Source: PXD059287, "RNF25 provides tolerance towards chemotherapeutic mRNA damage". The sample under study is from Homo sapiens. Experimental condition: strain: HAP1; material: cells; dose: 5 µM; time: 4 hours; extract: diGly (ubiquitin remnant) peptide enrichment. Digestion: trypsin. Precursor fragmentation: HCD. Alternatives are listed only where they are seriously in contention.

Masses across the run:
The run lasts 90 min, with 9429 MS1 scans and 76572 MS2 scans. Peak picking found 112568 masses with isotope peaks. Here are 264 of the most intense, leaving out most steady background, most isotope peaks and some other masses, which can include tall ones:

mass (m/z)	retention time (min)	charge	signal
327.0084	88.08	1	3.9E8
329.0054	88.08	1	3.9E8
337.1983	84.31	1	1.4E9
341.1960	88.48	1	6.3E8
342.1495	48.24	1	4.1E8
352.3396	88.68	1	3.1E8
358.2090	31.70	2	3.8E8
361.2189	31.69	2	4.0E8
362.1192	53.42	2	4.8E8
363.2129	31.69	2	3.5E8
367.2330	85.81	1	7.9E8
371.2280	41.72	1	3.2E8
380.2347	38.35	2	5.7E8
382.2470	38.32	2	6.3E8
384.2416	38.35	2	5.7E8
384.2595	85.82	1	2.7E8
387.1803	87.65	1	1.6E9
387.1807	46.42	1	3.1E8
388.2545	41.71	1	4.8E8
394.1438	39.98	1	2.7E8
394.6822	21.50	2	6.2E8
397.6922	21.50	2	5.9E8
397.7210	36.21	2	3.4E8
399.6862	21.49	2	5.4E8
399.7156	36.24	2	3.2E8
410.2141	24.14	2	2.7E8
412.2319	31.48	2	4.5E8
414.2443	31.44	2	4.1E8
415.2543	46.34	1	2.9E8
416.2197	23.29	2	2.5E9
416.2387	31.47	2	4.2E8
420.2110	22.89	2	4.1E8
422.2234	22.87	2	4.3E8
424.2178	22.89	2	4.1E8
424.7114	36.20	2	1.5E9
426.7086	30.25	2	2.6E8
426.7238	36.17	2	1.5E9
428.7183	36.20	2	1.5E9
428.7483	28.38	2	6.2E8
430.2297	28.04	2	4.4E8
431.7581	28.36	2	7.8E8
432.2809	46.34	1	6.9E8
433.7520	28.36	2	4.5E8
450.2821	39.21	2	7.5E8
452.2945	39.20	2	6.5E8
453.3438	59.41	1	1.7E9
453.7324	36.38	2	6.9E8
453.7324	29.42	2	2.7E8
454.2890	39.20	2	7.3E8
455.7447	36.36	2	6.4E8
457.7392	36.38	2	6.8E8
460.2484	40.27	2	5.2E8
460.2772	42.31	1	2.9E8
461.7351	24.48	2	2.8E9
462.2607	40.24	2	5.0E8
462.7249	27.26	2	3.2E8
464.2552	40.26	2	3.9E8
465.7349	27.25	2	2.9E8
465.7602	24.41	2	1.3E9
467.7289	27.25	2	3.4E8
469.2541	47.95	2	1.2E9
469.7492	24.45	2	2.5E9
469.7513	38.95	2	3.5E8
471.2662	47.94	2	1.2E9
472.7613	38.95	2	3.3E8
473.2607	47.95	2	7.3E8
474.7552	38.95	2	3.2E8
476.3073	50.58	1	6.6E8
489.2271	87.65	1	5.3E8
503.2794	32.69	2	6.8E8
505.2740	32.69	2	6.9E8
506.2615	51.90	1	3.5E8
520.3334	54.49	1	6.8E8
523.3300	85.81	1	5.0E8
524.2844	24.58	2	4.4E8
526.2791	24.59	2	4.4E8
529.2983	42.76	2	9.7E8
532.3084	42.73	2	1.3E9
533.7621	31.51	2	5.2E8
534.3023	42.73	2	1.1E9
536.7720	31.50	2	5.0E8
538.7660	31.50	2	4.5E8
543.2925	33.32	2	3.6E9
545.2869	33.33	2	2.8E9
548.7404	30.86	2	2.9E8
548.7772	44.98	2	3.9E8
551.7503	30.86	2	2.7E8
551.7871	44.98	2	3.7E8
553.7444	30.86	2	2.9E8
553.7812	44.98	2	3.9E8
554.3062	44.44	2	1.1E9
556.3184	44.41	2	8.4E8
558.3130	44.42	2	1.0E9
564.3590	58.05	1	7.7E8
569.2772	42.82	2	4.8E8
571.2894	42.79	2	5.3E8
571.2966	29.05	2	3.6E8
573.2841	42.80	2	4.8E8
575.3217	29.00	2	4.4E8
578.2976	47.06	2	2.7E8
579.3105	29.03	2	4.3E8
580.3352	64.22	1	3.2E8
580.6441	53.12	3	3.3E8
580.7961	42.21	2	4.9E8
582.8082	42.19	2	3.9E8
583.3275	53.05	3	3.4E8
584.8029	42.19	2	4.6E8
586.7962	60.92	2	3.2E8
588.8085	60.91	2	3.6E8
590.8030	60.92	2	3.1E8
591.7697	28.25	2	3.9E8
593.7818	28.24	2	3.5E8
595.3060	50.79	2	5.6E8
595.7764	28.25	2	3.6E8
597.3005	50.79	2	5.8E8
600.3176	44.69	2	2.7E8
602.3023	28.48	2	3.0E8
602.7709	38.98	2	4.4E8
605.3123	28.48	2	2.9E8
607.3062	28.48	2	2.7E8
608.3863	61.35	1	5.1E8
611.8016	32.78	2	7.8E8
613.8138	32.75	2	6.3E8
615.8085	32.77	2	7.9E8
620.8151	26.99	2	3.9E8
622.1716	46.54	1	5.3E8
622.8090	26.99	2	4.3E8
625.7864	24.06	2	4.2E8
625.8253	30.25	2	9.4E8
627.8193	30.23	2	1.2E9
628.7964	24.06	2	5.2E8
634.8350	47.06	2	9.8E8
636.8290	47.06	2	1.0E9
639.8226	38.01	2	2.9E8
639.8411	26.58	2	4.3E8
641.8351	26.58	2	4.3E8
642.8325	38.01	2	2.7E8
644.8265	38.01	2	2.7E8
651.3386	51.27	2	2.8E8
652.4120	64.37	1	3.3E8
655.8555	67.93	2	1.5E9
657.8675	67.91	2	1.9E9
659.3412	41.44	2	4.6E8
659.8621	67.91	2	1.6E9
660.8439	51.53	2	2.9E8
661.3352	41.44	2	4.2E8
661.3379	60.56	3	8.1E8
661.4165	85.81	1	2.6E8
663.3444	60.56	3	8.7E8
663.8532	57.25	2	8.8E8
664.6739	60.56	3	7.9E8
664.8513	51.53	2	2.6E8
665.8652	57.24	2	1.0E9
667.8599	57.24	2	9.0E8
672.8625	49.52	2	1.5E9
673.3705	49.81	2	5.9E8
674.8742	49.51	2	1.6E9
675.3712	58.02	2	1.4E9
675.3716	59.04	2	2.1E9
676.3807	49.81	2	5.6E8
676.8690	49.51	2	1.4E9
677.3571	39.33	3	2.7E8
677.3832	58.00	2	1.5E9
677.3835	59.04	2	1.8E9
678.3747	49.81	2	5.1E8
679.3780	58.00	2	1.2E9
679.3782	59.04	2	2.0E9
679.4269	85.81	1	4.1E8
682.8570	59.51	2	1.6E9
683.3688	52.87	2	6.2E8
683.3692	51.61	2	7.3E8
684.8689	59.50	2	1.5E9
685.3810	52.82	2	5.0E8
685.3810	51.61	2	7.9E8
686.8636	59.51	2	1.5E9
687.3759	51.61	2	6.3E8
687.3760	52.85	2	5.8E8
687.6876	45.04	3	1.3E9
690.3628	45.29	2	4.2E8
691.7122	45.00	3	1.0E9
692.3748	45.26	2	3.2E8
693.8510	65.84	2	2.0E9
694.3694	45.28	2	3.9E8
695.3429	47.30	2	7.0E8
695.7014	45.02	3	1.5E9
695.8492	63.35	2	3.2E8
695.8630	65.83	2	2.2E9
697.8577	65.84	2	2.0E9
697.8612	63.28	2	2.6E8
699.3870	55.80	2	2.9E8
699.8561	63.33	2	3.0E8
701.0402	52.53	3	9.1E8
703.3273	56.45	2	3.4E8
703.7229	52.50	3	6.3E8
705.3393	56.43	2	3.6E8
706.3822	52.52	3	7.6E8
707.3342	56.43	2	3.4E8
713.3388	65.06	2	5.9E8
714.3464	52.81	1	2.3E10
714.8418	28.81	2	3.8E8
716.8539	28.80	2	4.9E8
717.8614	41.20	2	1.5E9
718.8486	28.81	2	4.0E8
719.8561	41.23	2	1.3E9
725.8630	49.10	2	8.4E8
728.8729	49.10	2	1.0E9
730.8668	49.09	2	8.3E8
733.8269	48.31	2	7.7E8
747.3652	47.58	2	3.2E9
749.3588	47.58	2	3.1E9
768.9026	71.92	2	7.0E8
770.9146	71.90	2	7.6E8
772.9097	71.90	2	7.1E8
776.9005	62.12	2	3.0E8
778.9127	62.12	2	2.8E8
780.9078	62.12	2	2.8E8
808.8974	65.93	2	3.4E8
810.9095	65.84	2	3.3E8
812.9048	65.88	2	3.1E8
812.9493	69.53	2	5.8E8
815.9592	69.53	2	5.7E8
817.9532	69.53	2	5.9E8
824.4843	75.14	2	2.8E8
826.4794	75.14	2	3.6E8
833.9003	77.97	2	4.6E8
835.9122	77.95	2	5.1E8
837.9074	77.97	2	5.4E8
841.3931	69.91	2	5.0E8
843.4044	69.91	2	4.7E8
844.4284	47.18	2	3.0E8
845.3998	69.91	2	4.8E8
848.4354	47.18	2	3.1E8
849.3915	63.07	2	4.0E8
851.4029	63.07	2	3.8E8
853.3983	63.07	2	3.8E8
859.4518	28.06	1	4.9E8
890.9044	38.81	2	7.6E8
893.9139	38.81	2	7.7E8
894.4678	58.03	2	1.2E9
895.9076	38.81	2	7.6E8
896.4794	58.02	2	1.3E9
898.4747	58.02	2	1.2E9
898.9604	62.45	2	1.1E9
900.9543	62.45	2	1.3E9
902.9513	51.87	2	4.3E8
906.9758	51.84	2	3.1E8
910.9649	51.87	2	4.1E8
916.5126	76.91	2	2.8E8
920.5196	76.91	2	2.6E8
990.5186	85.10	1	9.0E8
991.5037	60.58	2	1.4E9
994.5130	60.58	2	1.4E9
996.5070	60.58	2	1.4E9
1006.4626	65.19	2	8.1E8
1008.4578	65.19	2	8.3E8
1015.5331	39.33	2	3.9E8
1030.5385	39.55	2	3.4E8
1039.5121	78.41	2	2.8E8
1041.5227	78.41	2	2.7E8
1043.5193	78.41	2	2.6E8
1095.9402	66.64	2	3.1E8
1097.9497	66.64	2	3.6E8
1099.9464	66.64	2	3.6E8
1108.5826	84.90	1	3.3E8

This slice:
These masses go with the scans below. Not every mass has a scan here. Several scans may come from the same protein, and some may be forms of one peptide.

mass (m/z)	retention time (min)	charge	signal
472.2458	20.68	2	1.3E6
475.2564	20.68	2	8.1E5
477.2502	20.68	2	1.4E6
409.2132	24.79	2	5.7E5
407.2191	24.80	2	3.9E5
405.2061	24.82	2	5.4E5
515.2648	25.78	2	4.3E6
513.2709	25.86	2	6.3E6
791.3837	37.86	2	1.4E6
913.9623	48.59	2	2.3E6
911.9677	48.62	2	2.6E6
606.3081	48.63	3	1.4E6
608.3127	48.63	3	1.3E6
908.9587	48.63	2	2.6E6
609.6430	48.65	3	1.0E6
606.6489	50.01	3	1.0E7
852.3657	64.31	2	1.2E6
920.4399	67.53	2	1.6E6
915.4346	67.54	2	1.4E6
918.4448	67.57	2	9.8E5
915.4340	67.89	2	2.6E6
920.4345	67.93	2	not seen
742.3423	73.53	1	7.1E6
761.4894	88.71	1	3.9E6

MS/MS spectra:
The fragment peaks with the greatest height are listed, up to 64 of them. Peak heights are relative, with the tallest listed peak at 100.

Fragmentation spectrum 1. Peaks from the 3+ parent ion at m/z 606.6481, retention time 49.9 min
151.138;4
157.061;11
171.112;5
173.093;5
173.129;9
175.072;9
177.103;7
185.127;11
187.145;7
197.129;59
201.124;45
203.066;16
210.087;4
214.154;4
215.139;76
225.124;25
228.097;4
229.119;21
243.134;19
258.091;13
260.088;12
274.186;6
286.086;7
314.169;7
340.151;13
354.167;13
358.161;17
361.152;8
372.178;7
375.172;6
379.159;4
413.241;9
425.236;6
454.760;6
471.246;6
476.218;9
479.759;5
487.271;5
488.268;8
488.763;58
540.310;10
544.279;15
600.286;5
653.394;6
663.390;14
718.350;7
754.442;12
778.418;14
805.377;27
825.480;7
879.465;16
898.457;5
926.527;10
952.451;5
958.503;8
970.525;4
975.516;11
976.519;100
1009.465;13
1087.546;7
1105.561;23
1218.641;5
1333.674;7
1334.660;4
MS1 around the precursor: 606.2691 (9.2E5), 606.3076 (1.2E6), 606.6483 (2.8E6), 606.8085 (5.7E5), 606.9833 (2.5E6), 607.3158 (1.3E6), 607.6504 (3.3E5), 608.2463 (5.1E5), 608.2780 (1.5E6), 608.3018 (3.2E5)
Peptide candidates: no reliable match

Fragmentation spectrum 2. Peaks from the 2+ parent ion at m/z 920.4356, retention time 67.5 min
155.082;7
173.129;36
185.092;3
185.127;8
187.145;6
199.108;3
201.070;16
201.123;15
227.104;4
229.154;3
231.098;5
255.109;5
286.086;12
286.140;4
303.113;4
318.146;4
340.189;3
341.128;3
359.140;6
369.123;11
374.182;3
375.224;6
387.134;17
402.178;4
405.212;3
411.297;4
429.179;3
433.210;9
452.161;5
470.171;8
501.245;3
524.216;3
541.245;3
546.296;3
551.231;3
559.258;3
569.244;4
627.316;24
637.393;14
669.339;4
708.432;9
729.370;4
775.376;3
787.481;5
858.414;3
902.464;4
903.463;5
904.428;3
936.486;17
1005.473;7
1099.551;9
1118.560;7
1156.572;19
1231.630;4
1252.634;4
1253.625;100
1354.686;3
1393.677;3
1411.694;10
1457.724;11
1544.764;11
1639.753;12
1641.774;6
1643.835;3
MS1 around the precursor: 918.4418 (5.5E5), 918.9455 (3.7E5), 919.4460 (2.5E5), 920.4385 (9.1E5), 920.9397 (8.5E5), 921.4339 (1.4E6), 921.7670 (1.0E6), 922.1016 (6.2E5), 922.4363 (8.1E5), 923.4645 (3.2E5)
Peptide candidates:
#1 TVC[+125.0477]GTPGYC[+125.0477]APEILR[+10.0083] | 90%
From: Calcium/calmodulin-dependent protein kinase type IV (CAMK4, Q16566)
Fragment matches: 1253.625 = y10, 173.129 = a2, 627.316 = y10(2+), 1156.572 = y9, 387.134 = int. C[+125.0477]GT, 936.486 = y7, 201.123 = b2, 637.393 = y5, 1639.753 = y13, 286.086 = int. C[+125.0477]G, 369.123 = int. C[+125.0477]GT-H2O, 1411.694 = y12, 708.432 = y6, 1099.551 = y8, 185.127 = y1, 155.082 = int. PG, 569.244 = b5-H2O, 227.104 = int. PE, 318.146 = int. PGY, 411.297 = y3, 340.189 = int. PEI, 199.108 = int. TP, 429.179 = b3, 1393.677 = y12-H2O

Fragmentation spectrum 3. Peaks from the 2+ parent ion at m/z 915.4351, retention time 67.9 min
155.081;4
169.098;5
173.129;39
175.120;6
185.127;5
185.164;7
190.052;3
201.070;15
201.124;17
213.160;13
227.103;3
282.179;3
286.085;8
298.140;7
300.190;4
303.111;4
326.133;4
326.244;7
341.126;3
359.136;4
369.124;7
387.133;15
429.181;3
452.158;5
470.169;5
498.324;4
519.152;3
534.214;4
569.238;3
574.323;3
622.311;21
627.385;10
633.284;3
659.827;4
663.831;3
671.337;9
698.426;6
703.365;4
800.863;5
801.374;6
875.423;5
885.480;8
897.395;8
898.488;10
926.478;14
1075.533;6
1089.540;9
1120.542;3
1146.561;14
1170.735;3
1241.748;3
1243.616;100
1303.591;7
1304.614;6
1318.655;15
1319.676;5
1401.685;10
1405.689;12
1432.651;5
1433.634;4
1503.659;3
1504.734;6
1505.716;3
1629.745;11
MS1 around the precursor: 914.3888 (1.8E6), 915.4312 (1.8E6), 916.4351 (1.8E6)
Compared with scan 2, the neutral mass is about 10.00 Da lighter. Recurring here: scan 2's b2 and b3. Shifted by that mass: that scan's y1 to 175.120, y5 to 627.385, y6 to 698.426, y7 to 926.478, y8 to 1089.540.
Peptide candidates:
#1 TVC[+125.0477]GTPGYC[+125.0477]APEILR | 90%
From: Calcium/calmodulin-dependent protein kinase type IV (CAMK4, Q16566)
Fragment matches: 1243.616 = y10, 173.129 = a2, 622.311 = y10(2+), 201.124 = b2, 387.133 = int. C[+125.0477]GT, 1146.561 = y9, 926.478 = y7, 1629.745 = y13, 627.385 = y5, 1401.685 = y12, 1089.540 = y8, 286.085 = int. C[+125.0477]G, 298.140 = int. APE, 369.124 = int. C[+125.0477]GT-H2O, 698.426 = y6, 175.120 = y1, 169.098 = int. AP, 155.081 = int. PG, 429.181 = b3, 663.831 = y11-H2O(2+), 569.238 = b5-H2O, 227.103 = int. PE

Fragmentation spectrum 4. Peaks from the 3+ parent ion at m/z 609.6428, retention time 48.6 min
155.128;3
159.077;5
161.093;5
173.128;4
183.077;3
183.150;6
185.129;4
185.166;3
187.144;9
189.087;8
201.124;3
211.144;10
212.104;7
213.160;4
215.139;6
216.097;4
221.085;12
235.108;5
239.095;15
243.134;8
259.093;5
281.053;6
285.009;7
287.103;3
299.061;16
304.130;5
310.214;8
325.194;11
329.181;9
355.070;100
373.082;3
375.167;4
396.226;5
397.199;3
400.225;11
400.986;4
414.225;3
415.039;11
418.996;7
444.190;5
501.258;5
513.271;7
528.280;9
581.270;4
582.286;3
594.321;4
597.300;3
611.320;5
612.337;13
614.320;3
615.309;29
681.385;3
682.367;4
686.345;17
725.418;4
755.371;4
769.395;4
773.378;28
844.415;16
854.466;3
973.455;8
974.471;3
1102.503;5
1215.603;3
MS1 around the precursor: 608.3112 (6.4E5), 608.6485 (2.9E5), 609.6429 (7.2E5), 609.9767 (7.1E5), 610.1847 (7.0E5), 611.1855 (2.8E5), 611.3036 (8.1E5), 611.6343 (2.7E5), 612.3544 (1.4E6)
Peptide candidates:
#1 TSNPLVLEEASASQAGSR[+10.0083] | 99%
From: ATP-binding cassette sub-family F member 3 (ABCF3, Q9NUQ8)
Fragment matches: 615.309 = y6, 773.378 = y8, 686.345 = y7, 844.415 = y9, 612.337 = b6, 400.225 = y4, 329.181 = y3, 528.280 = y5, 310.214 = int. PLV, 973.455 = y10, 189.087 = b2, 513.271 = b5, 1102.503 = y11, 161.093 = a2, 755.371 = y8-H2O, 725.418 = b7, 185.129 = y1, 594.321 = b6-H2O, 216.097 = int. AGS, 681.385 = int. PLVLEE, 854.466 = b8, 1215.603 = y12, 597.300 = y6-H2O

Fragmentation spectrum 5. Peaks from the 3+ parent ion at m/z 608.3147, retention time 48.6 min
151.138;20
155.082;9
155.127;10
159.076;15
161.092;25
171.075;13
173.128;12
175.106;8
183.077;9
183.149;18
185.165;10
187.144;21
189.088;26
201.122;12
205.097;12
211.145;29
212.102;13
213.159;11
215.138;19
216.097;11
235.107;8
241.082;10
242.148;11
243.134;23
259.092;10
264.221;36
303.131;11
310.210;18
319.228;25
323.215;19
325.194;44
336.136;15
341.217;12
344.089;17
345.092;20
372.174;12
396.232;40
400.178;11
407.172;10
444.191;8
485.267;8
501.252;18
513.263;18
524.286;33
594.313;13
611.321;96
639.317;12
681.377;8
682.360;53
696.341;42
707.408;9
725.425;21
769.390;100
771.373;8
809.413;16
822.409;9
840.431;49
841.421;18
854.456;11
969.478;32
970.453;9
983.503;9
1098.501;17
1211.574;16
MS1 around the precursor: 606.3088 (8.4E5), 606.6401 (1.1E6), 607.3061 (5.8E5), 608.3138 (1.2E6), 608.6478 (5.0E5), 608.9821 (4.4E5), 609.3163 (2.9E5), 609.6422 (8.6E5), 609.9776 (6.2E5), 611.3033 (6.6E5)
Relative to scan 4, the neutral mass is about 3.98 Da lighter. Shared peaks include scan 4's b2, b5, b7 and b8. Moved by the same mass: that scan's y3 to 325.194, y4 to 396.232, y5 to 524.286, y6 to 611.321, y7 to 682.360.
Peptide candidates:
#1 TSNPLVLEEASASQAGSR[+6.0201] | 99%
From: ATP-binding cassette sub-family F member 3 (ABCF3, Q9NUQ8)
Fragment matches: 769.390 = y8, 611.321 = y6, 682.360 = y7, 840.431 = y9, 325.194 = y3, 396.232 = y4, 524.286 = y5, 969.478 = y10, 211.145 = int. PL, 189.088 = b2, 161.092 = a2, 243.134 = int. LE, 725.425 = b7, 215.138 = int. LE-CO, 513.263 = b5, 183.149 = int. PL-CO, 310.210 = int. PLV, 1098.501 = y11, 809.413 = y16-NH3(2+), 1211.574 = y12, 159.076 = int. AS, 171.075 = b2-H2O, 212.102 = int. NP, 594.313 = b6-H2O, 372.174 = int. LEE, 854.456 = b8, 400.178 = b4, 216.097 = int. SQ, 303.131 = b3, 213.159 = int. LV, 259.092 = int. EE, 185.165 = int. LV-CO, 241.082 = int. EE-H2O, 983.503 = b9, 822.409 = y9-H2O, 707.408 = b7-H2O

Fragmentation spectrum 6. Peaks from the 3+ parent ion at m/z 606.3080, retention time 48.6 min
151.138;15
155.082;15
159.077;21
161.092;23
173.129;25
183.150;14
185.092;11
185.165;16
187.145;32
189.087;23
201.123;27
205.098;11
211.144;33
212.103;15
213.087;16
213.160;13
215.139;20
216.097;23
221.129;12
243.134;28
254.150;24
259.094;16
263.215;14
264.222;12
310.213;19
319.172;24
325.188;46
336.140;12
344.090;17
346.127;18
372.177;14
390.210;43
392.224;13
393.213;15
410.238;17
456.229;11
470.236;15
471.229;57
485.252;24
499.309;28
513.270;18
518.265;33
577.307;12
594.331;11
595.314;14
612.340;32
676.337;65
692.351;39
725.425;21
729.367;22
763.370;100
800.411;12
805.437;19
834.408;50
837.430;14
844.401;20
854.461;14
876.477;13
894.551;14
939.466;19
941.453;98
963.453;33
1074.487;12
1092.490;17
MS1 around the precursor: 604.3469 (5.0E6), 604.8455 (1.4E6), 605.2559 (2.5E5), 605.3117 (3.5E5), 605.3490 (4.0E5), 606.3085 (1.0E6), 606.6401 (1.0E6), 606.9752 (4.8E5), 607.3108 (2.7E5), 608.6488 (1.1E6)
Compared with scan 5, this peptide measures about 6.02 Da lighter. The peaks in common include that scan's b2, b5, b7 and b8. Moved by the same mass: that scan's y3 to 319.172, y4 to 390.210, y5 to 518.265, y7 to 676.337, y8 to 763.370.
Peptide candidates:
#1 TSNPLVLEEASASQAGSR | 99%
From: ATP-binding cassette sub-family F member 3 (ABCF3, Q9NUQ8)
Fragment matches: 763.370 = y8, 676.337 = y7, 834.408 = y9, 325.188 = int. NPL, 390.210 = y4, 518.265 = y5, 963.453 = y10, 612.340 = b6, 319.172 = y3, 216.097 = int. AGS, 189.087 = b2, 161.092 = a2, 725.425 = b7, 310.213 = int. PLV, 513.270 = b5, 1092.490 = y11, 372.177 = int. LEE, 854.461 = b8, 595.314 = b6-NH3, 837.430 = b8-NH3, 1074.487 = y11-H2O, 594.331 = b6-H2O

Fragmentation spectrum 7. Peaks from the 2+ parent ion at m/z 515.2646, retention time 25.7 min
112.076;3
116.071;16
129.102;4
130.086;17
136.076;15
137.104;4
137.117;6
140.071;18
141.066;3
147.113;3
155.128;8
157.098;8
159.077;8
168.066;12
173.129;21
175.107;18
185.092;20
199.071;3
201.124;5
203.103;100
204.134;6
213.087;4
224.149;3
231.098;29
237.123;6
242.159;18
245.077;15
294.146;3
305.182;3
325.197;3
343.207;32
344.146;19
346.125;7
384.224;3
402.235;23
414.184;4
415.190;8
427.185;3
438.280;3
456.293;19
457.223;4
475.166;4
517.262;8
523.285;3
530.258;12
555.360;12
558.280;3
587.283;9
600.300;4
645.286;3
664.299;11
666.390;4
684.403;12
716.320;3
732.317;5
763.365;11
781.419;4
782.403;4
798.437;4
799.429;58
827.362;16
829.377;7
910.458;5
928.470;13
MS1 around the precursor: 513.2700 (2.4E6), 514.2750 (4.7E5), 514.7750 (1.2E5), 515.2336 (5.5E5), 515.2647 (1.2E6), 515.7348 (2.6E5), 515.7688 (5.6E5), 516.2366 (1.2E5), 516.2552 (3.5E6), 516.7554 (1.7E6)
Peptide candidates:
#1 TEDEVLTSK[+8.0142] | 99%
From: Telomerase RNA component interacting RNase (TRIR, Q9BQ61)
Fragment matches: 203.103 = a2, 799.429 = y7, 343.207 = y3, 231.098 = b2, 344.146 = int. DEV, 456.293 = y4, 242.159 = y2, 245.077 = int. ED, 928.470 = y8, 555.360 = y5, 684.403 = y6, 155.128 = y1, 346.125 = b3, 137.117 = y1-H2O, 910.458 = y8-H2O, 213.087 = b2-H2O, 781.419 = y7-H2O, 475.166 = b4, 782.403 = y7-NH3, 666.390 = y6-H2O, 438.280 = y4-H2O, 224.149 = y2-H2O, 325.197 = y3-H2O

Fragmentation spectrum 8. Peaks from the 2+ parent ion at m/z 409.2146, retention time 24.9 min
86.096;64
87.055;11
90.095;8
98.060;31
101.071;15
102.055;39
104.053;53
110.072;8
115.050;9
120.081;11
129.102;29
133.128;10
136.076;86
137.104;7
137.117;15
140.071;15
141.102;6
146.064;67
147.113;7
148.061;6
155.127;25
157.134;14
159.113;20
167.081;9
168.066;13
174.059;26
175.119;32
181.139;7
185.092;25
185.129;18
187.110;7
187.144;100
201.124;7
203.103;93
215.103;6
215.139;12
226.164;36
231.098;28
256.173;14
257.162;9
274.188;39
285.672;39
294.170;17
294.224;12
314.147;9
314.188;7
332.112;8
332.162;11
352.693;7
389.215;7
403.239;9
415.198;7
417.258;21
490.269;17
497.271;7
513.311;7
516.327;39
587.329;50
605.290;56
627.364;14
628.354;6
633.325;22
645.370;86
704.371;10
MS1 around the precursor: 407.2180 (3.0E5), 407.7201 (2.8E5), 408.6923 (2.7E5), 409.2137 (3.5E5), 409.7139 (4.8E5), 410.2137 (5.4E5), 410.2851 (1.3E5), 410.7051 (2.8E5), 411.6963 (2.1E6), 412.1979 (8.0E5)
Peptide candidates:
#1 TEPSFTK[+8.0142] | 80%
#2 another sequence or form | 20%
From: DnaJ homolog subfamily C member 16 (DNAJC16, Q9Y2G8), if the peptide is right
Fragment matches: 203.103 = a2, 587.329 = y5, 102.055 = imm. E, 231.098 = b2, 155.127 = y1, 490.269 = y4, 294.170 = y5(2+), 137.117 = y1-H2O, 256.173 = y2, 120.081 = imm. F, 403.239 = y3

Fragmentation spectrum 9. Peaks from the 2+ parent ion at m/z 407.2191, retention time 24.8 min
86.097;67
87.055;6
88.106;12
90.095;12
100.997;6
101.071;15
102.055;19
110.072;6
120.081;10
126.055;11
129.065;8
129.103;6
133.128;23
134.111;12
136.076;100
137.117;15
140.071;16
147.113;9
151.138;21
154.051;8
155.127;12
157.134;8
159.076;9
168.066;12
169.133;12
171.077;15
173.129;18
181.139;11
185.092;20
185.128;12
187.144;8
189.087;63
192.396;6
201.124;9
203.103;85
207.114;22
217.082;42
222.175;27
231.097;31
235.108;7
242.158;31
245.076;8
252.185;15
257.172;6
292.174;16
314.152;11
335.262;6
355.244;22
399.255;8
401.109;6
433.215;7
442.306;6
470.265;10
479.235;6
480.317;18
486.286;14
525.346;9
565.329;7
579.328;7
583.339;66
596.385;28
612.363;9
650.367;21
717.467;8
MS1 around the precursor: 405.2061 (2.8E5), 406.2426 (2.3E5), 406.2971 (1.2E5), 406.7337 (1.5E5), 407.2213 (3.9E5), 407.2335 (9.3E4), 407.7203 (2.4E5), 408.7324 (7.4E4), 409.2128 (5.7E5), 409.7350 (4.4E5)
Peptide candidates:
#1 TEPSFTK[+4.0251] | 99%
From: DnaJ homolog subfamily C member 16 (DNAJC16, Q9Y2G8)
Fragment matches: 203.103 = a2, 583.339 = y5, 231.097 = b2, 133.128 = y1-H2O, 151.138 = y1, 102.055 = imm. E, 292.174 = y5(2+), 252.185 = y2, 486.286 = y4, 134.111 = y1-NH3, 120.081 = imm. F, 399.255 = y3, 565.329 = y5-H2O

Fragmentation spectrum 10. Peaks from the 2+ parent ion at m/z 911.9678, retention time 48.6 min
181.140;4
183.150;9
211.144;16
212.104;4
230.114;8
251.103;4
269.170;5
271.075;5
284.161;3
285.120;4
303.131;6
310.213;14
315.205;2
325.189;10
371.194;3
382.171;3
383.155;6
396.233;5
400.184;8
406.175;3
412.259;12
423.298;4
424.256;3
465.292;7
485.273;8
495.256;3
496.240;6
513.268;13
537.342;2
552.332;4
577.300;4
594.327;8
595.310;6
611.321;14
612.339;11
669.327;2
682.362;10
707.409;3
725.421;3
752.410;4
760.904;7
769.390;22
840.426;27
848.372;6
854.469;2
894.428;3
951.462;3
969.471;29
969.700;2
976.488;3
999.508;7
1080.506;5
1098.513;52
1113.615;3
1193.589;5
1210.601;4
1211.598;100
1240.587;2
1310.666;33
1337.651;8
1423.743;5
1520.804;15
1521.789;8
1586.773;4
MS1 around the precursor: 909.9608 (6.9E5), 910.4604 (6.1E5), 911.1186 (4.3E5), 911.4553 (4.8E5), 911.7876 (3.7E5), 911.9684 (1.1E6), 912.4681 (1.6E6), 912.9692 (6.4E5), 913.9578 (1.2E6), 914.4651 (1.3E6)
The same neutral mass as scan 5, at another charge and at about the same time. Recurring here: scan 5's y4, y6, y7, y8, y9, y10, y11 and y12.
Peptide candidates:
#1 TSNPLVLEEASASQAGSR[+6.0201] | 99%
From: ATP-binding cassette sub-family F member 3 (ABCF3, Q9NUQ8)
Fragment matches: 1211.598 = y12, 1098.513 = y11, 1310.666 = y13, 969.471 = y10, 840.426 = y9, 769.390 = y8, 211.144 = int. PL, 1520.804 = y15, 611.321 = y6, 310.213 = int. PLV, 513.268 = b5, 612.339 = b6, 325.189 = y3, 682.362 = y7, 183.150 = int. PL-CO, 400.184 = b4, 594.327 = b6-H2O, 485.273 = a5, 230.114 = int. ASA, 760.904 = y15(2+), 383.155 = b4-NH3, 303.131 = b3, 595.310 = b6-NH3, 496.240 = b5-NH3, 1423.743 = y14, 1080.506 = y11-H2O, 396.233 = y4, 1193.589 = y12-H2O, 423.298 = int. PLVL, 285.120 = b3-H2O, 212.104 = int. NP, 181.140 = y1, 495.256 = b5-H2O, 382.171 = b4-H2O, 424.256 = int. NPLV, 951.462 = y10-H2O, 707.409 = b7-H2O, 725.421 = b7, 854.469 = b8

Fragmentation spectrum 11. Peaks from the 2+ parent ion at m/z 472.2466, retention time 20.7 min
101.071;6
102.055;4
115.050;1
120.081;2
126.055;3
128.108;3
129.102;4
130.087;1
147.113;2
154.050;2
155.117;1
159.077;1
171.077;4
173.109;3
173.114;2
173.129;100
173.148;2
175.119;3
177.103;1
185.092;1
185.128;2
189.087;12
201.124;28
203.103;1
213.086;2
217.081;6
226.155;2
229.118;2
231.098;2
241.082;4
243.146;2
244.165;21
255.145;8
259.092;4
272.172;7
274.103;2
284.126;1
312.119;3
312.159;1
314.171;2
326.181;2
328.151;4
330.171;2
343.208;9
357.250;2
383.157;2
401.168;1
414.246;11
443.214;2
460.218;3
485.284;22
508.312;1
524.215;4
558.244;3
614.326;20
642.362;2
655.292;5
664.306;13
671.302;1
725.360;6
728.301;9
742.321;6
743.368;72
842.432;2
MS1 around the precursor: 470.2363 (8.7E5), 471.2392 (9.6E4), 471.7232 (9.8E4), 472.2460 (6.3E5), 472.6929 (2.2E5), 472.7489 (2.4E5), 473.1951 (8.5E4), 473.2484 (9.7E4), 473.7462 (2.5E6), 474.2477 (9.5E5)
Peptide candidates:
#1 TVEEAAAPR | 99%
From: Calcium/calmodulin-dependent protein kinase type IV (CAMK4, Q16566)
Fragment matches: 173.129 = a2, 743.368 = y7, 201.124 = b2, 485.284 = y5, 614.326 = y6, 414.246 = y4, 343.208 = y3, 255.145 = y2-NH3, 272.172 = y2, 725.360 = y7-H2O, 102.055 = imm. E, 259.092 = int. EE, 241.082 = int. EE-H2O, 175.119 = y1, 229.118 = int. VE, 243.146 = y5(2+), 326.181 = y3-NH3, 231.098 = int. EE-CO, 842.432 = y8, 401.168 = int. EEAA, 312.159 = b3-H2O

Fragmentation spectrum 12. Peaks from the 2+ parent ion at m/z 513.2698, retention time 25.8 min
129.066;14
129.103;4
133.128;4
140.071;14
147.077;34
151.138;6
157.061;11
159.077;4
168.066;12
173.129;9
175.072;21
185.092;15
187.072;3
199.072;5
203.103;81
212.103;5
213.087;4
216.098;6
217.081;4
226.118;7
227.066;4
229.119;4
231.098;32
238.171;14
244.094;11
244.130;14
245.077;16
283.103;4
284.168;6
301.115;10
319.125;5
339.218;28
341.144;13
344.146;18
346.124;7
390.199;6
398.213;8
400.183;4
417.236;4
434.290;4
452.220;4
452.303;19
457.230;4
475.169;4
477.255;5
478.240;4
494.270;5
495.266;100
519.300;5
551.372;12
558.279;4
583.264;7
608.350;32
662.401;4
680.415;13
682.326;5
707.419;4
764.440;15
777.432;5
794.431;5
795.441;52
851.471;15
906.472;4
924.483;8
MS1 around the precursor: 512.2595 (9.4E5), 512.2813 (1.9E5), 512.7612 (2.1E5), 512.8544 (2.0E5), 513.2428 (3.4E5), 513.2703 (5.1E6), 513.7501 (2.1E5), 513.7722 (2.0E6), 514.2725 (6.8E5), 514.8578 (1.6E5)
Against scan 7, this peptide measures about 3.99 Da lighter. The peaks in common include that scan's b2, b3 and b4. Shifted by that mass: that scan's y1 to 151.138, y2 to 238.171, y3 to 339.218, y4 to 452.303, y5 to 551.372.
Peptide candidates:
#1 TEDEVLTSK[+4.0251] | 99%
From: Telomerase RNA component interacting RNase (TRIR, Q9BQ61)
Fragment matches: 203.103 = a2, 795.441 = y7, 231.098 = b2, 339.218 = y3, 452.303 = y4, 344.146 = int. DEV, 238.171 = y2, 680.415 = y6, 551.372 = y5, 924.483 = y8, 346.124 = b3, 151.138 = y1, 777.432 = y7-H2O, 457.230 = int. DEVL, 434.290 = y4-H2O, 906.472 = y8-H2O, 133.128 = y1-H2O, 662.401 = y6-H2O, 213.087 = b2-H2O, 475.169 = b4

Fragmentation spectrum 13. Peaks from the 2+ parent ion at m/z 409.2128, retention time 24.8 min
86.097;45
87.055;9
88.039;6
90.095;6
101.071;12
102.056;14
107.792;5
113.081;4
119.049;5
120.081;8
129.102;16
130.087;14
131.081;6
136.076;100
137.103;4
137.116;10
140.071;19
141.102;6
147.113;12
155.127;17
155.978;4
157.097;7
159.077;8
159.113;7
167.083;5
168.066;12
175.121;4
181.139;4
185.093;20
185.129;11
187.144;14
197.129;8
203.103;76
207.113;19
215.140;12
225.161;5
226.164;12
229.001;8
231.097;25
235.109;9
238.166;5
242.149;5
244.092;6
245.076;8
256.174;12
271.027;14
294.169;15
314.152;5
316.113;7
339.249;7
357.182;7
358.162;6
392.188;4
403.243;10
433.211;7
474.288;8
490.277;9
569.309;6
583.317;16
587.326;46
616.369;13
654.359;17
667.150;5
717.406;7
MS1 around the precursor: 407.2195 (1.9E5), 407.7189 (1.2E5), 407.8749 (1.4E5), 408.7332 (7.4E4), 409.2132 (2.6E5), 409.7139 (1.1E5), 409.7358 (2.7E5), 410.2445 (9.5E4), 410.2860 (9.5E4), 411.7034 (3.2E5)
Against scan 9, the neutral mass is about 3.99 Da heavier. Shared peaks include scan 9's b2. Shifted by that mass: scan 9's y1 to 155.127, y2 to 256.174, y3 to 403.243, y4 to 490.277, y5 to 587.326.
Peptide candidates:
#1 TEPSFTK[+8.0142] | 99%
From: DnaJ homolog subfamily C member 16 (DNAJC16, Q9Y2G8)
Fragment matches: 203.103 = a2, 587.326 = y5, 231.097 = b2, 155.127 = y1, 294.169 = y5(2+), 102.056 = imm. E, 256.174 = y2, 137.116 = y1-H2O, 403.243 = y3, 490.277 = y4, 120.081 = imm. F, 433.211 = int. PSFT, 569.309 = y5-H2O, 238.166 = y2-H2O

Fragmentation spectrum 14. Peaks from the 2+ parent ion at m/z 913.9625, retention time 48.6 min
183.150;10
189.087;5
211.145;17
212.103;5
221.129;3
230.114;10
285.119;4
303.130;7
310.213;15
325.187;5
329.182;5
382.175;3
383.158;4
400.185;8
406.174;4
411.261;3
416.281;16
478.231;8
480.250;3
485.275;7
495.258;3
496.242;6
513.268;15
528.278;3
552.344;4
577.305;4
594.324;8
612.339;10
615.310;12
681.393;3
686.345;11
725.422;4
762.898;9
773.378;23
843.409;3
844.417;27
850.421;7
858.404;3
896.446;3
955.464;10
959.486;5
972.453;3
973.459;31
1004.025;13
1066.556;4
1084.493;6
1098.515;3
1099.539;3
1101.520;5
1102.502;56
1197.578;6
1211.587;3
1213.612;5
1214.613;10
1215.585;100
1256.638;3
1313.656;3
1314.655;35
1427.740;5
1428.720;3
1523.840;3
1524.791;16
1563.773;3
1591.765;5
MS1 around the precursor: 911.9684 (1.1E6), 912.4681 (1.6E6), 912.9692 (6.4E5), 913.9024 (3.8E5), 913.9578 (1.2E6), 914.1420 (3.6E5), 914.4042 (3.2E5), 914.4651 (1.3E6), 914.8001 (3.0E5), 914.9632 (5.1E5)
The same neutral mass as scan 4, in a different charge state and at about the same time. The peaks in common include that scan's y5, y6, y7, y8, y9, y10, y11 and y12.
Peptide candidates:
#1 TSNPLVLEEASASQAGSR[+10.0083] | 99%
From: ATP-binding cassette sub-family F member 3 (ABCF3, Q9NUQ8)
Fragment matches: 1215.585 = y12, 1102.502 = y11, 1314.655 = y13, 973.459 = y10, 844.417 = y9, 773.378 = y8, 211.145 = int. PL, 1524.791 = y15, 513.268 = b5, 310.213 = int. PLV, 615.310 = y6, 686.345 = y7, 183.150 = int. PL-CO, 612.339 = b6, 230.114 = int. ASA, 762.898 = y15(2+), 478.231 = y10-H2O(2+), 594.324 = b6-H2O, 400.185 = b4, 485.275 = a5, 303.130 = b3, 1197.578 = y12-H2O, 496.242 = b5-NH3, 1084.493 = y11-H2O, 1427.740 = y14, 329.182 = y3, 189.087 = b2, 212.103 = int. NP, 325.187 = int. NPL, 383.158 = b4-NH3, 725.422 = b7, 552.344 = int. PLVLE, 285.119 = b3-H2O, 528.278 = y5, 495.258 = b5-H2O, 382.175 = b4-H2O

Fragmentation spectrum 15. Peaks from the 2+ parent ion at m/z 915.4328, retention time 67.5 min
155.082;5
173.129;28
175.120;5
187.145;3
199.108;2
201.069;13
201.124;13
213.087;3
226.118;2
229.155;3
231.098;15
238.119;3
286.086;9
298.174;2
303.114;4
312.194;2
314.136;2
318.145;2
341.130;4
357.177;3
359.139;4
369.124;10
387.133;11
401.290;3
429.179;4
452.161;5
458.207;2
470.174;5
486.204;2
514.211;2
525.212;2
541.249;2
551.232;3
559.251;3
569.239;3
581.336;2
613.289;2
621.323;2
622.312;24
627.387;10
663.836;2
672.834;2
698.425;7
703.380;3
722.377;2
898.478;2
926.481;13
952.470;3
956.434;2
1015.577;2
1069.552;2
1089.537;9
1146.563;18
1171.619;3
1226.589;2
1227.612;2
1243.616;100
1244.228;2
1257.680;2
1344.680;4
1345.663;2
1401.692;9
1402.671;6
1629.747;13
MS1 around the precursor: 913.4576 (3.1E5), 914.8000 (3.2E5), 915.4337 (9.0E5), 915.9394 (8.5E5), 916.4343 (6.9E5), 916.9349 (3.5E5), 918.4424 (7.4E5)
The same precursor as scan 3 and at about the same time. Shared peaks include that scan's y6, y7, y8, y9, y10, y10(2+), y12 and y13.
Peptide candidates:
#1 TVC[+125.0477]GTPGYC[+125.0477]APEILR | 90%
From: Calcium/calmodulin-dependent protein kinase type IV (CAMK4, Q16566)
Fragment matches: 1243.616 = y10, 173.129 = a2, 622.312 = y10(2+), 1146.563 = y9, 1629.747 = y13, 926.481 = y7, 201.124 = b2, 387.133 = int. C[+125.0477]GT, 627.387 = y5, 369.124 = int. C[+125.0477]GT-H2O, 1401.692 = y12, 1089.537 = y8, 286.086 = int. C[+125.0477]G, 698.425 = y6, 175.120 = y1, 155.082 = int. PG, 1344.680 = y11, 429.179 = b3, 569.239 = b5-H2O, 401.290 = y3, 1226.589 = y10-NH3, 458.207 = a4, 318.145 = int. PGY, 486.204 = b4, 663.836 = y11-H2O(2+), 199.108 = int. TP, 672.834 = y11(2+)

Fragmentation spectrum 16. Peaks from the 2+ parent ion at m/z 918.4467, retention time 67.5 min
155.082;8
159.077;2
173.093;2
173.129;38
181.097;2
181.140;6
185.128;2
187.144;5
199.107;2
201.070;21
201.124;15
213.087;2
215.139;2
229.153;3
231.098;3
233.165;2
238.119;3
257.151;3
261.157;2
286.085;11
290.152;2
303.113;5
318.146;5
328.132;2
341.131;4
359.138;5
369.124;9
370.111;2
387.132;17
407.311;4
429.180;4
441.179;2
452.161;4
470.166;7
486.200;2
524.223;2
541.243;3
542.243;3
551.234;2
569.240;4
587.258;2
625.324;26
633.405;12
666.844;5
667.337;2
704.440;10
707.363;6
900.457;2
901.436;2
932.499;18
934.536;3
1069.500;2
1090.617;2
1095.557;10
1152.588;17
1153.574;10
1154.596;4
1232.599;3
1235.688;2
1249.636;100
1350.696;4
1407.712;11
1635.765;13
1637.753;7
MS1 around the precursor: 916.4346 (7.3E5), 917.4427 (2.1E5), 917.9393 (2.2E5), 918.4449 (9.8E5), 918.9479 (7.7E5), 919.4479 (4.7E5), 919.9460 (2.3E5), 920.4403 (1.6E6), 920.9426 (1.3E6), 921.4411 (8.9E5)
Against scan 3, the neutral mass is about 6.02 Da heavier. The peaks in common include that scan's b2 and b3. Shifted by that mass: that scan's y1 to 181.140, y5 to 633.405, y6 to 704.440, y7 to 932.499, y8 to 1095.557.
Peptide candidates:
#1 TVC[+125.0477]GTPGYC[+125.0477]APEILR[+6.0201] | 90%
From: Calcium/calmodulin-dependent protein kinase type IV (CAMK4, Q16566)
Fragment matches: 1249.636 = y10, 173.129 = a2, 625.324 = y10(2+), 932.499 = y7, 387.132 = int. C[+125.0477]GT, 1152.588 = y9, 201.124 = b2, 1635.765 = y13, 633.405 = y5, 1407.712 = y12, 286.085 = int. C[+125.0477]G, 704.440 = y6, 1095.557 = y8, 369.124 = int. C[+125.0477]GT-H2O, 155.082 = int. PG, 1637.753 = b14-H2O, 181.140 = y1, 666.844 = y11-H2O(2+), 318.146 = int. PGY, 1350.696 = y11, 569.240 = b5-H2O, 407.311 = y3, 429.180 = b3, 1232.599 = y10-NH3, 667.337 = y11-NH3(2+), 587.258 = b5, 486.200 = b4, 181.097 = int. TP-H2O, 199.107 = int. TP, 159.077 = int. GT, 328.132 = int. VC[+125.0477]

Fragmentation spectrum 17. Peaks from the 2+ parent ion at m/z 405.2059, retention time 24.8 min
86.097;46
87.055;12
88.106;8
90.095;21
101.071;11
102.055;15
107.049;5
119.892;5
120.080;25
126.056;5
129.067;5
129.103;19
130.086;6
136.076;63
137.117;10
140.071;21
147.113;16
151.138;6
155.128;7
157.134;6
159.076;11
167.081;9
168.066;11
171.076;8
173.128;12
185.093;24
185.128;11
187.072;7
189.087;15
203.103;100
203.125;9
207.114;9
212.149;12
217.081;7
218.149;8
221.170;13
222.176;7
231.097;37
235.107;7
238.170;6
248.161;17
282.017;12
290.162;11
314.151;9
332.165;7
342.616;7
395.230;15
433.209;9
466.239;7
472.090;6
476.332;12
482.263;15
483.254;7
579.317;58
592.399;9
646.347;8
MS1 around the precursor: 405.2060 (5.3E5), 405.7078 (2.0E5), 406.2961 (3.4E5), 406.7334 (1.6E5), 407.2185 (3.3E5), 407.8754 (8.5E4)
Against scan 9, this peptide measures about 4.03 Da lighter. Shared peaks include that scan's b2. Moved by the same mass: scan 9's y1 to 147.113, y2 to 248.161, y3 to 395.230, y4 to 482.263, y5 to 579.317.
Peptide candidates:
#1 TEPSFTK | 98%
From: DnaJ homolog subfamily C member 16 (DNAJC16, Q9Y2G8)
Fragment matches: 203.103 = a2, 579.317 = y5, 231.097 = b2, 120.080 = imm. F, 129.103 = y1-H2O, 248.161 = y2, 147.113 = y1, 395.230 = y3, 482.263 = y4, 102.055 = imm. E, 290.162 = y5(2+), 433.209 = int. PSFT, 130.086 = y1-NH3

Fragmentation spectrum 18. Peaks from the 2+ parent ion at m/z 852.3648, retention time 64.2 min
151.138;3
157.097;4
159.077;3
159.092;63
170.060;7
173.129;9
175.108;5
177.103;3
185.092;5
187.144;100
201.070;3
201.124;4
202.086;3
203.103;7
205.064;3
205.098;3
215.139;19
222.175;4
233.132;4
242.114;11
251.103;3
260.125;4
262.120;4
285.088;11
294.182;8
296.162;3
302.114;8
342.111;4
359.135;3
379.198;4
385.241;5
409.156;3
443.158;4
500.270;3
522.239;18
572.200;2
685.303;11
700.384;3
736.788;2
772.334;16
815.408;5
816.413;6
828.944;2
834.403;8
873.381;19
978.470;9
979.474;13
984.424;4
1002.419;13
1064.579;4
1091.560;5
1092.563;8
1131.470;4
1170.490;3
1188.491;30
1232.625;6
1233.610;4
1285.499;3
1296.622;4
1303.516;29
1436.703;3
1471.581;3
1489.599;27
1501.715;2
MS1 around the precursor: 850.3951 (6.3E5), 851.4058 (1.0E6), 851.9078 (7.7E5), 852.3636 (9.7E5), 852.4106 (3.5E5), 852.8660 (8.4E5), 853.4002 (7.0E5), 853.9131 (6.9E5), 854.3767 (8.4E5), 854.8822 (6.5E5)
Peptide candidates:
#1 TIWDGEETSYC[+125.0477]FK | 90%
From: Homeobox protein SIX1 (SIX1, Q15475)
Fragment matches: 187.144 = a2, 159.092 = imm. W, 1188.491 = y9, 1303.516 = y10, 1489.599 = y11, 873.381 = y6, 215.139 = b2, 522.239 = y3, 772.334 = y5, 1002.419 = y7, 685.303 = y4, 302.114 = int. WD, 294.182 = y2, 1131.470 = y8, 984.424 = y7-H2O, 251.103 = int. SY, 1471.581 = y11-H2O, 1285.499 = y10-H2O, 359.135 = int. WDG, 1170.490 = y9-H2O, 736.788 = y11-NH3(2+)

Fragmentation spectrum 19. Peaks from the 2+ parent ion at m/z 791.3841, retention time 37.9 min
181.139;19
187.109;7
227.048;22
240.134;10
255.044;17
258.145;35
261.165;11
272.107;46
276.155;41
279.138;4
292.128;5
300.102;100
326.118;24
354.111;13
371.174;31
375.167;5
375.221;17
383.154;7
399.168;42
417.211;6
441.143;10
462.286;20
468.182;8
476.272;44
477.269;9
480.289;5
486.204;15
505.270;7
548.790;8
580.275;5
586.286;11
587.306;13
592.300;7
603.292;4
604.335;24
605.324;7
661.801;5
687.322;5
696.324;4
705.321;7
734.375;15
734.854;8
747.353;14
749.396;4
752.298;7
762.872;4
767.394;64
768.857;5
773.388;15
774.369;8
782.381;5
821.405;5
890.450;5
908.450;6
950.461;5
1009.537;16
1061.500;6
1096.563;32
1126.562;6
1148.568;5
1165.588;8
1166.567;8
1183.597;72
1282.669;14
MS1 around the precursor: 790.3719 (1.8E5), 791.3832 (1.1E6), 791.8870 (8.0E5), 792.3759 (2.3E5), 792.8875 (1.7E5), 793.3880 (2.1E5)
Peptide candidates:
#1 C[+125.0477]AVSSK[+114.0429]YQTVEK | 90%
From: Probable ATP-dependent RNA helicase DDX47 (DDX47, Q9H0S4)
Fragment matches: 300.102 = b2, 1183.597 = y9, 767.394 = y6, 272.107 = a2, 476.272 = y4, 399.168 = b3, 276.155 = y2, 258.145 = y2-H2O, 1096.563 = y8, 371.174 = a3, 604.335 = y5, 375.221 = y3, 1009.537 = y7, 486.204 = b4, 1282.669 = y10, 587.306 = y5-NH3, 548.790 = y8(2+), 1165.588 = y9-H2O, 1166.567 = y9-NH3, 187.109 = int. VS, 505.270 = y7(2+), 592.300 = y9(2+), 417.211 = int. SSK[+114.0429], 292.128 = int. YQ, 782.381 = prec-H2O(2+), 580.275 = int. SSK[+114.0429]Y, 749.396 = y6-H2O

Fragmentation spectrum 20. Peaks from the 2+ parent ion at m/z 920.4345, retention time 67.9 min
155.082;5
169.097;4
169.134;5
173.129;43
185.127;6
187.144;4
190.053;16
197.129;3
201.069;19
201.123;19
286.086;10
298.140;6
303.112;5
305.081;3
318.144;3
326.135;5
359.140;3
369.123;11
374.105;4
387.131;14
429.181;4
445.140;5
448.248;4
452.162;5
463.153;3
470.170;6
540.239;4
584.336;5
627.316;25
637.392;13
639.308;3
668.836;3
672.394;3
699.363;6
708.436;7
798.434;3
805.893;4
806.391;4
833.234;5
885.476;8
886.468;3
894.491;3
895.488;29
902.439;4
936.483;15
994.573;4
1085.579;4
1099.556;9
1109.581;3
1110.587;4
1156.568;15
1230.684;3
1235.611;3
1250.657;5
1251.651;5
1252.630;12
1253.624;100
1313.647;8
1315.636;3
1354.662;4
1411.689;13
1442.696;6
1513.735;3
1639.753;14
The same precursor as scan 2 and at about the same time. Recurring here: scan 2's y6, y7, y8, y9, y10, y10(2+), y12 and y13.
Peptide candidates:
#1 TVC[+125.0477]GTPGYC[+125.0477]APEILR[+10.0083] | 90%
From: Calcium/calmodulin-dependent protein kinase type IV (CAMK4, Q16566)
Fragment matches: 1253.624 = y10, 173.129 = a2, 627.316 = y10(2+), 201.123 = b2, 936.483 = y7, 1156.568 = y9, 387.131 = int. C[+125.0477]GT, 1639.753 = y13, 1411.689 = y12, 637.392 = y5, 369.123 = int. C[+125.0477]GT-H2O, 286.086 = int. C[+125.0477]G, 1099.556 = y8, 708.436 = y6, 185.127 = y1, 298.140 = int. APE, 155.082 = int. PG, 429.181 = b3, 169.097 = int. AP, 1354.662 = y11, 668.836 = y11-H2O(2+), 1235.611 = y10-H2O, 318.144 = int. PGY

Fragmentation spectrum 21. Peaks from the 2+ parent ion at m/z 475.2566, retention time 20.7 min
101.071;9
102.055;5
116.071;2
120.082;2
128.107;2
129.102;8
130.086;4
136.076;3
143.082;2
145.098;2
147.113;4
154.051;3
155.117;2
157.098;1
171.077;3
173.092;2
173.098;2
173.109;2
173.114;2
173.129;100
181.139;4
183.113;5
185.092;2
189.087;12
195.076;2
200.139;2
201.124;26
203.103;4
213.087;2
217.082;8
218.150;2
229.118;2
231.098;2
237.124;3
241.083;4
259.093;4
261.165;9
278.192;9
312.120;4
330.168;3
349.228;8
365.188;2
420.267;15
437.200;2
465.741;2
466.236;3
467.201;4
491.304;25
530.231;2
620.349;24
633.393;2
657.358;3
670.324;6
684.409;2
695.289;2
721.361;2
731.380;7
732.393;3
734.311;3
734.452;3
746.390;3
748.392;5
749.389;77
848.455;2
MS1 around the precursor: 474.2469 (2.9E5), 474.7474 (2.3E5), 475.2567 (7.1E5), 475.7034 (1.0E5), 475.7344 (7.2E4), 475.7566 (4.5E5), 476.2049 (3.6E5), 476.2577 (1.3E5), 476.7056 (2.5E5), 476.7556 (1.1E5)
Against scan 11, the neutral mass is about 6.02 Da heavier. Recurring here: scan 11's b2. Moved by the same mass: that scan's y1 to 181.139, y2 to 278.192, y3 to 349.228, y4 to 420.267, y5 to 491.304.
Peptide candidates:
#1 TVEEAAAPR[+6.0201] | 99%
From: Calcium/calmodulin-dependent protein kinase type IV (CAMK4, Q16566)
Fragment matches: 173.129 = a2, 749.389 = y7, 201.124 = b2, 491.304 = y5, 620.349 = y6, 420.267 = y4, 261.165 = y2-NH3, 278.192 = y2, 349.228 = y3, 731.380 = y7-H2O, 183.113 = b2-H2O, 102.055 = imm. E, 259.093 = int. EE, 241.083 = int. EE-H2O, 181.139 = y1, 330.168 = b3, 231.098 = int. EE-CO, 229.118 = int. VE, 143.082 = int. AA, 848.455 = y8

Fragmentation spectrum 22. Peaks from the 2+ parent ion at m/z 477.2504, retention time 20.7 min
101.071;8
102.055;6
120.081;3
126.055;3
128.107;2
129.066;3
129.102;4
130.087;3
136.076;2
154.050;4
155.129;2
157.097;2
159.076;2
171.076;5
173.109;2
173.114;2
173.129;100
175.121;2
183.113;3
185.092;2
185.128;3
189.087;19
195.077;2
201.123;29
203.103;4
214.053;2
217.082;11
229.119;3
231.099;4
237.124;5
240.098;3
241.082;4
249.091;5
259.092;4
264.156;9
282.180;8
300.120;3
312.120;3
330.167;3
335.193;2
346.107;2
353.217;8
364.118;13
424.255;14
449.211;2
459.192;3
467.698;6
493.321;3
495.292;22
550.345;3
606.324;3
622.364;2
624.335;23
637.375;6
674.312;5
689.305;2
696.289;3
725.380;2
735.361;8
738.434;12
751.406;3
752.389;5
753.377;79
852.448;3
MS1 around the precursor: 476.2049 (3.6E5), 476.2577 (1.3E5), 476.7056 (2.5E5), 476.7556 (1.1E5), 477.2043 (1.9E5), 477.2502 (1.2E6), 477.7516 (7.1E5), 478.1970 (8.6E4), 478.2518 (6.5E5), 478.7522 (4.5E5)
Compared with scan 11, this peptide measures about 10.01 Da heavier. Shared peaks include that scan's b2. Shifted by that mass: that scan's y1 to 185.128, y2 to 282.180, y3 to 353.217, y4 to 424.255, y5 to 495.292.
Peptide candidates:
#1 TVEEAAAPR[+10.0083] | 99%
From: Calcium/calmodulin-dependent protein kinase type IV (CAMK4, Q16566)
Fragment matches: 173.129 = a2, 753.377 = y7, 201.123 = b2, 624.335 = y6, 495.292 = y5, 424.255 = y4, 353.217 = y3, 282.180 = y2, 735.361 = y7-H2O, 102.055 = imm. E, 259.092 = int. EE, 241.082 = int. EE-H2O, 231.099 = int. EE-CO, 185.128 = y1, 229.119 = int. VE, 852.448 = y8, 183.113 = b2-H2O, 606.324 = y6-H2O, 330.167 = b3

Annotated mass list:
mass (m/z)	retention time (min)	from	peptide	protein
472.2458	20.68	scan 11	TVEEAAAPR	CAMK4
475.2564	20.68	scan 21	TVEEAAAPR[+6.0201]	CAMK4
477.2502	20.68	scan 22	TVEEAAAPR[+10.0083]	CAMK4
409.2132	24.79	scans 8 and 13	TEPSFTK[+8.0142]	DNAJC16
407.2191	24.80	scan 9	TEPSFTK[+4.0251]	DNAJC16
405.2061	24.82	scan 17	TEPSFTK	DNAJC16
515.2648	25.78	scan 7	TEDEVLTSK[+8.0142]	TRIR
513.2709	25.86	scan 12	TEDEVLTSK[+4.0251]	TRIR
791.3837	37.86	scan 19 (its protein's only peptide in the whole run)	C[+125.0477]AVSSK[+114.0429]YQTVEK	DDX47 (rests on one peptide)
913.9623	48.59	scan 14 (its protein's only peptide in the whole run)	TSNPLVLEEASASQAGSR[+10.0083]	ABCF3 (rests on one peptide)
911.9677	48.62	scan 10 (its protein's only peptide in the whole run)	TSNPLVLEEASASQAGSR[+6.0201]	ABCF3 (rests on one peptide)
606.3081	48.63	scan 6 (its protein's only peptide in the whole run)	TSNPLVLEEASASQAGSR	ABCF3 (rests on one peptide)
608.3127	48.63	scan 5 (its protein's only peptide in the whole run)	TSNPLVLEEASASQAGSR[+6.0201]	ABCF3 (rests on one peptide)
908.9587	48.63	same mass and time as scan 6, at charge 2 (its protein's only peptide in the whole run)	TSNPLVLEEASASQAGSR	ABCF3 (rests on one peptide)
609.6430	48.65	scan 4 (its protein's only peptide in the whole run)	TSNPLVLEEASASQAGSR[+10.0083]	ABCF3 (rests on one peptide)
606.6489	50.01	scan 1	unknown	-
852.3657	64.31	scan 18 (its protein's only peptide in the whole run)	TIWDGEETSYC[+125.0477]FK	SIX1 (rests on one peptide)
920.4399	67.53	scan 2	TVC[+125.0477]GTPGYC[+125.0477]APEILR[+10.0083]	CAMK4
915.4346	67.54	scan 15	TVC[+125.0477]GTPGYC[+125.0477]APEILR	CAMK4
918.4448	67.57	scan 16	TVC[+125.0477]GTPGYC[+125.0477]APEILR[+6.0201]	CAMK4
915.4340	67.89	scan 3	TVC[+125.0477]GTPGYC[+125.0477]APEILR	CAMK4
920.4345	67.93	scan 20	TVC[+125.0477]GTPGYC[+125.0477]APEILR[+10.0083]	CAMK4
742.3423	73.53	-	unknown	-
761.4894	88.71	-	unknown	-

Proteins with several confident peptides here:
- Scans 2, 3, 11, 15, 16, 20, 21 and 22: 2 peptides of Calcium/calmodulin-dependent protein kinase type IV (CAMK4, Q16566). These scans cover residues 200-214 and 443-451 of its 473 residues.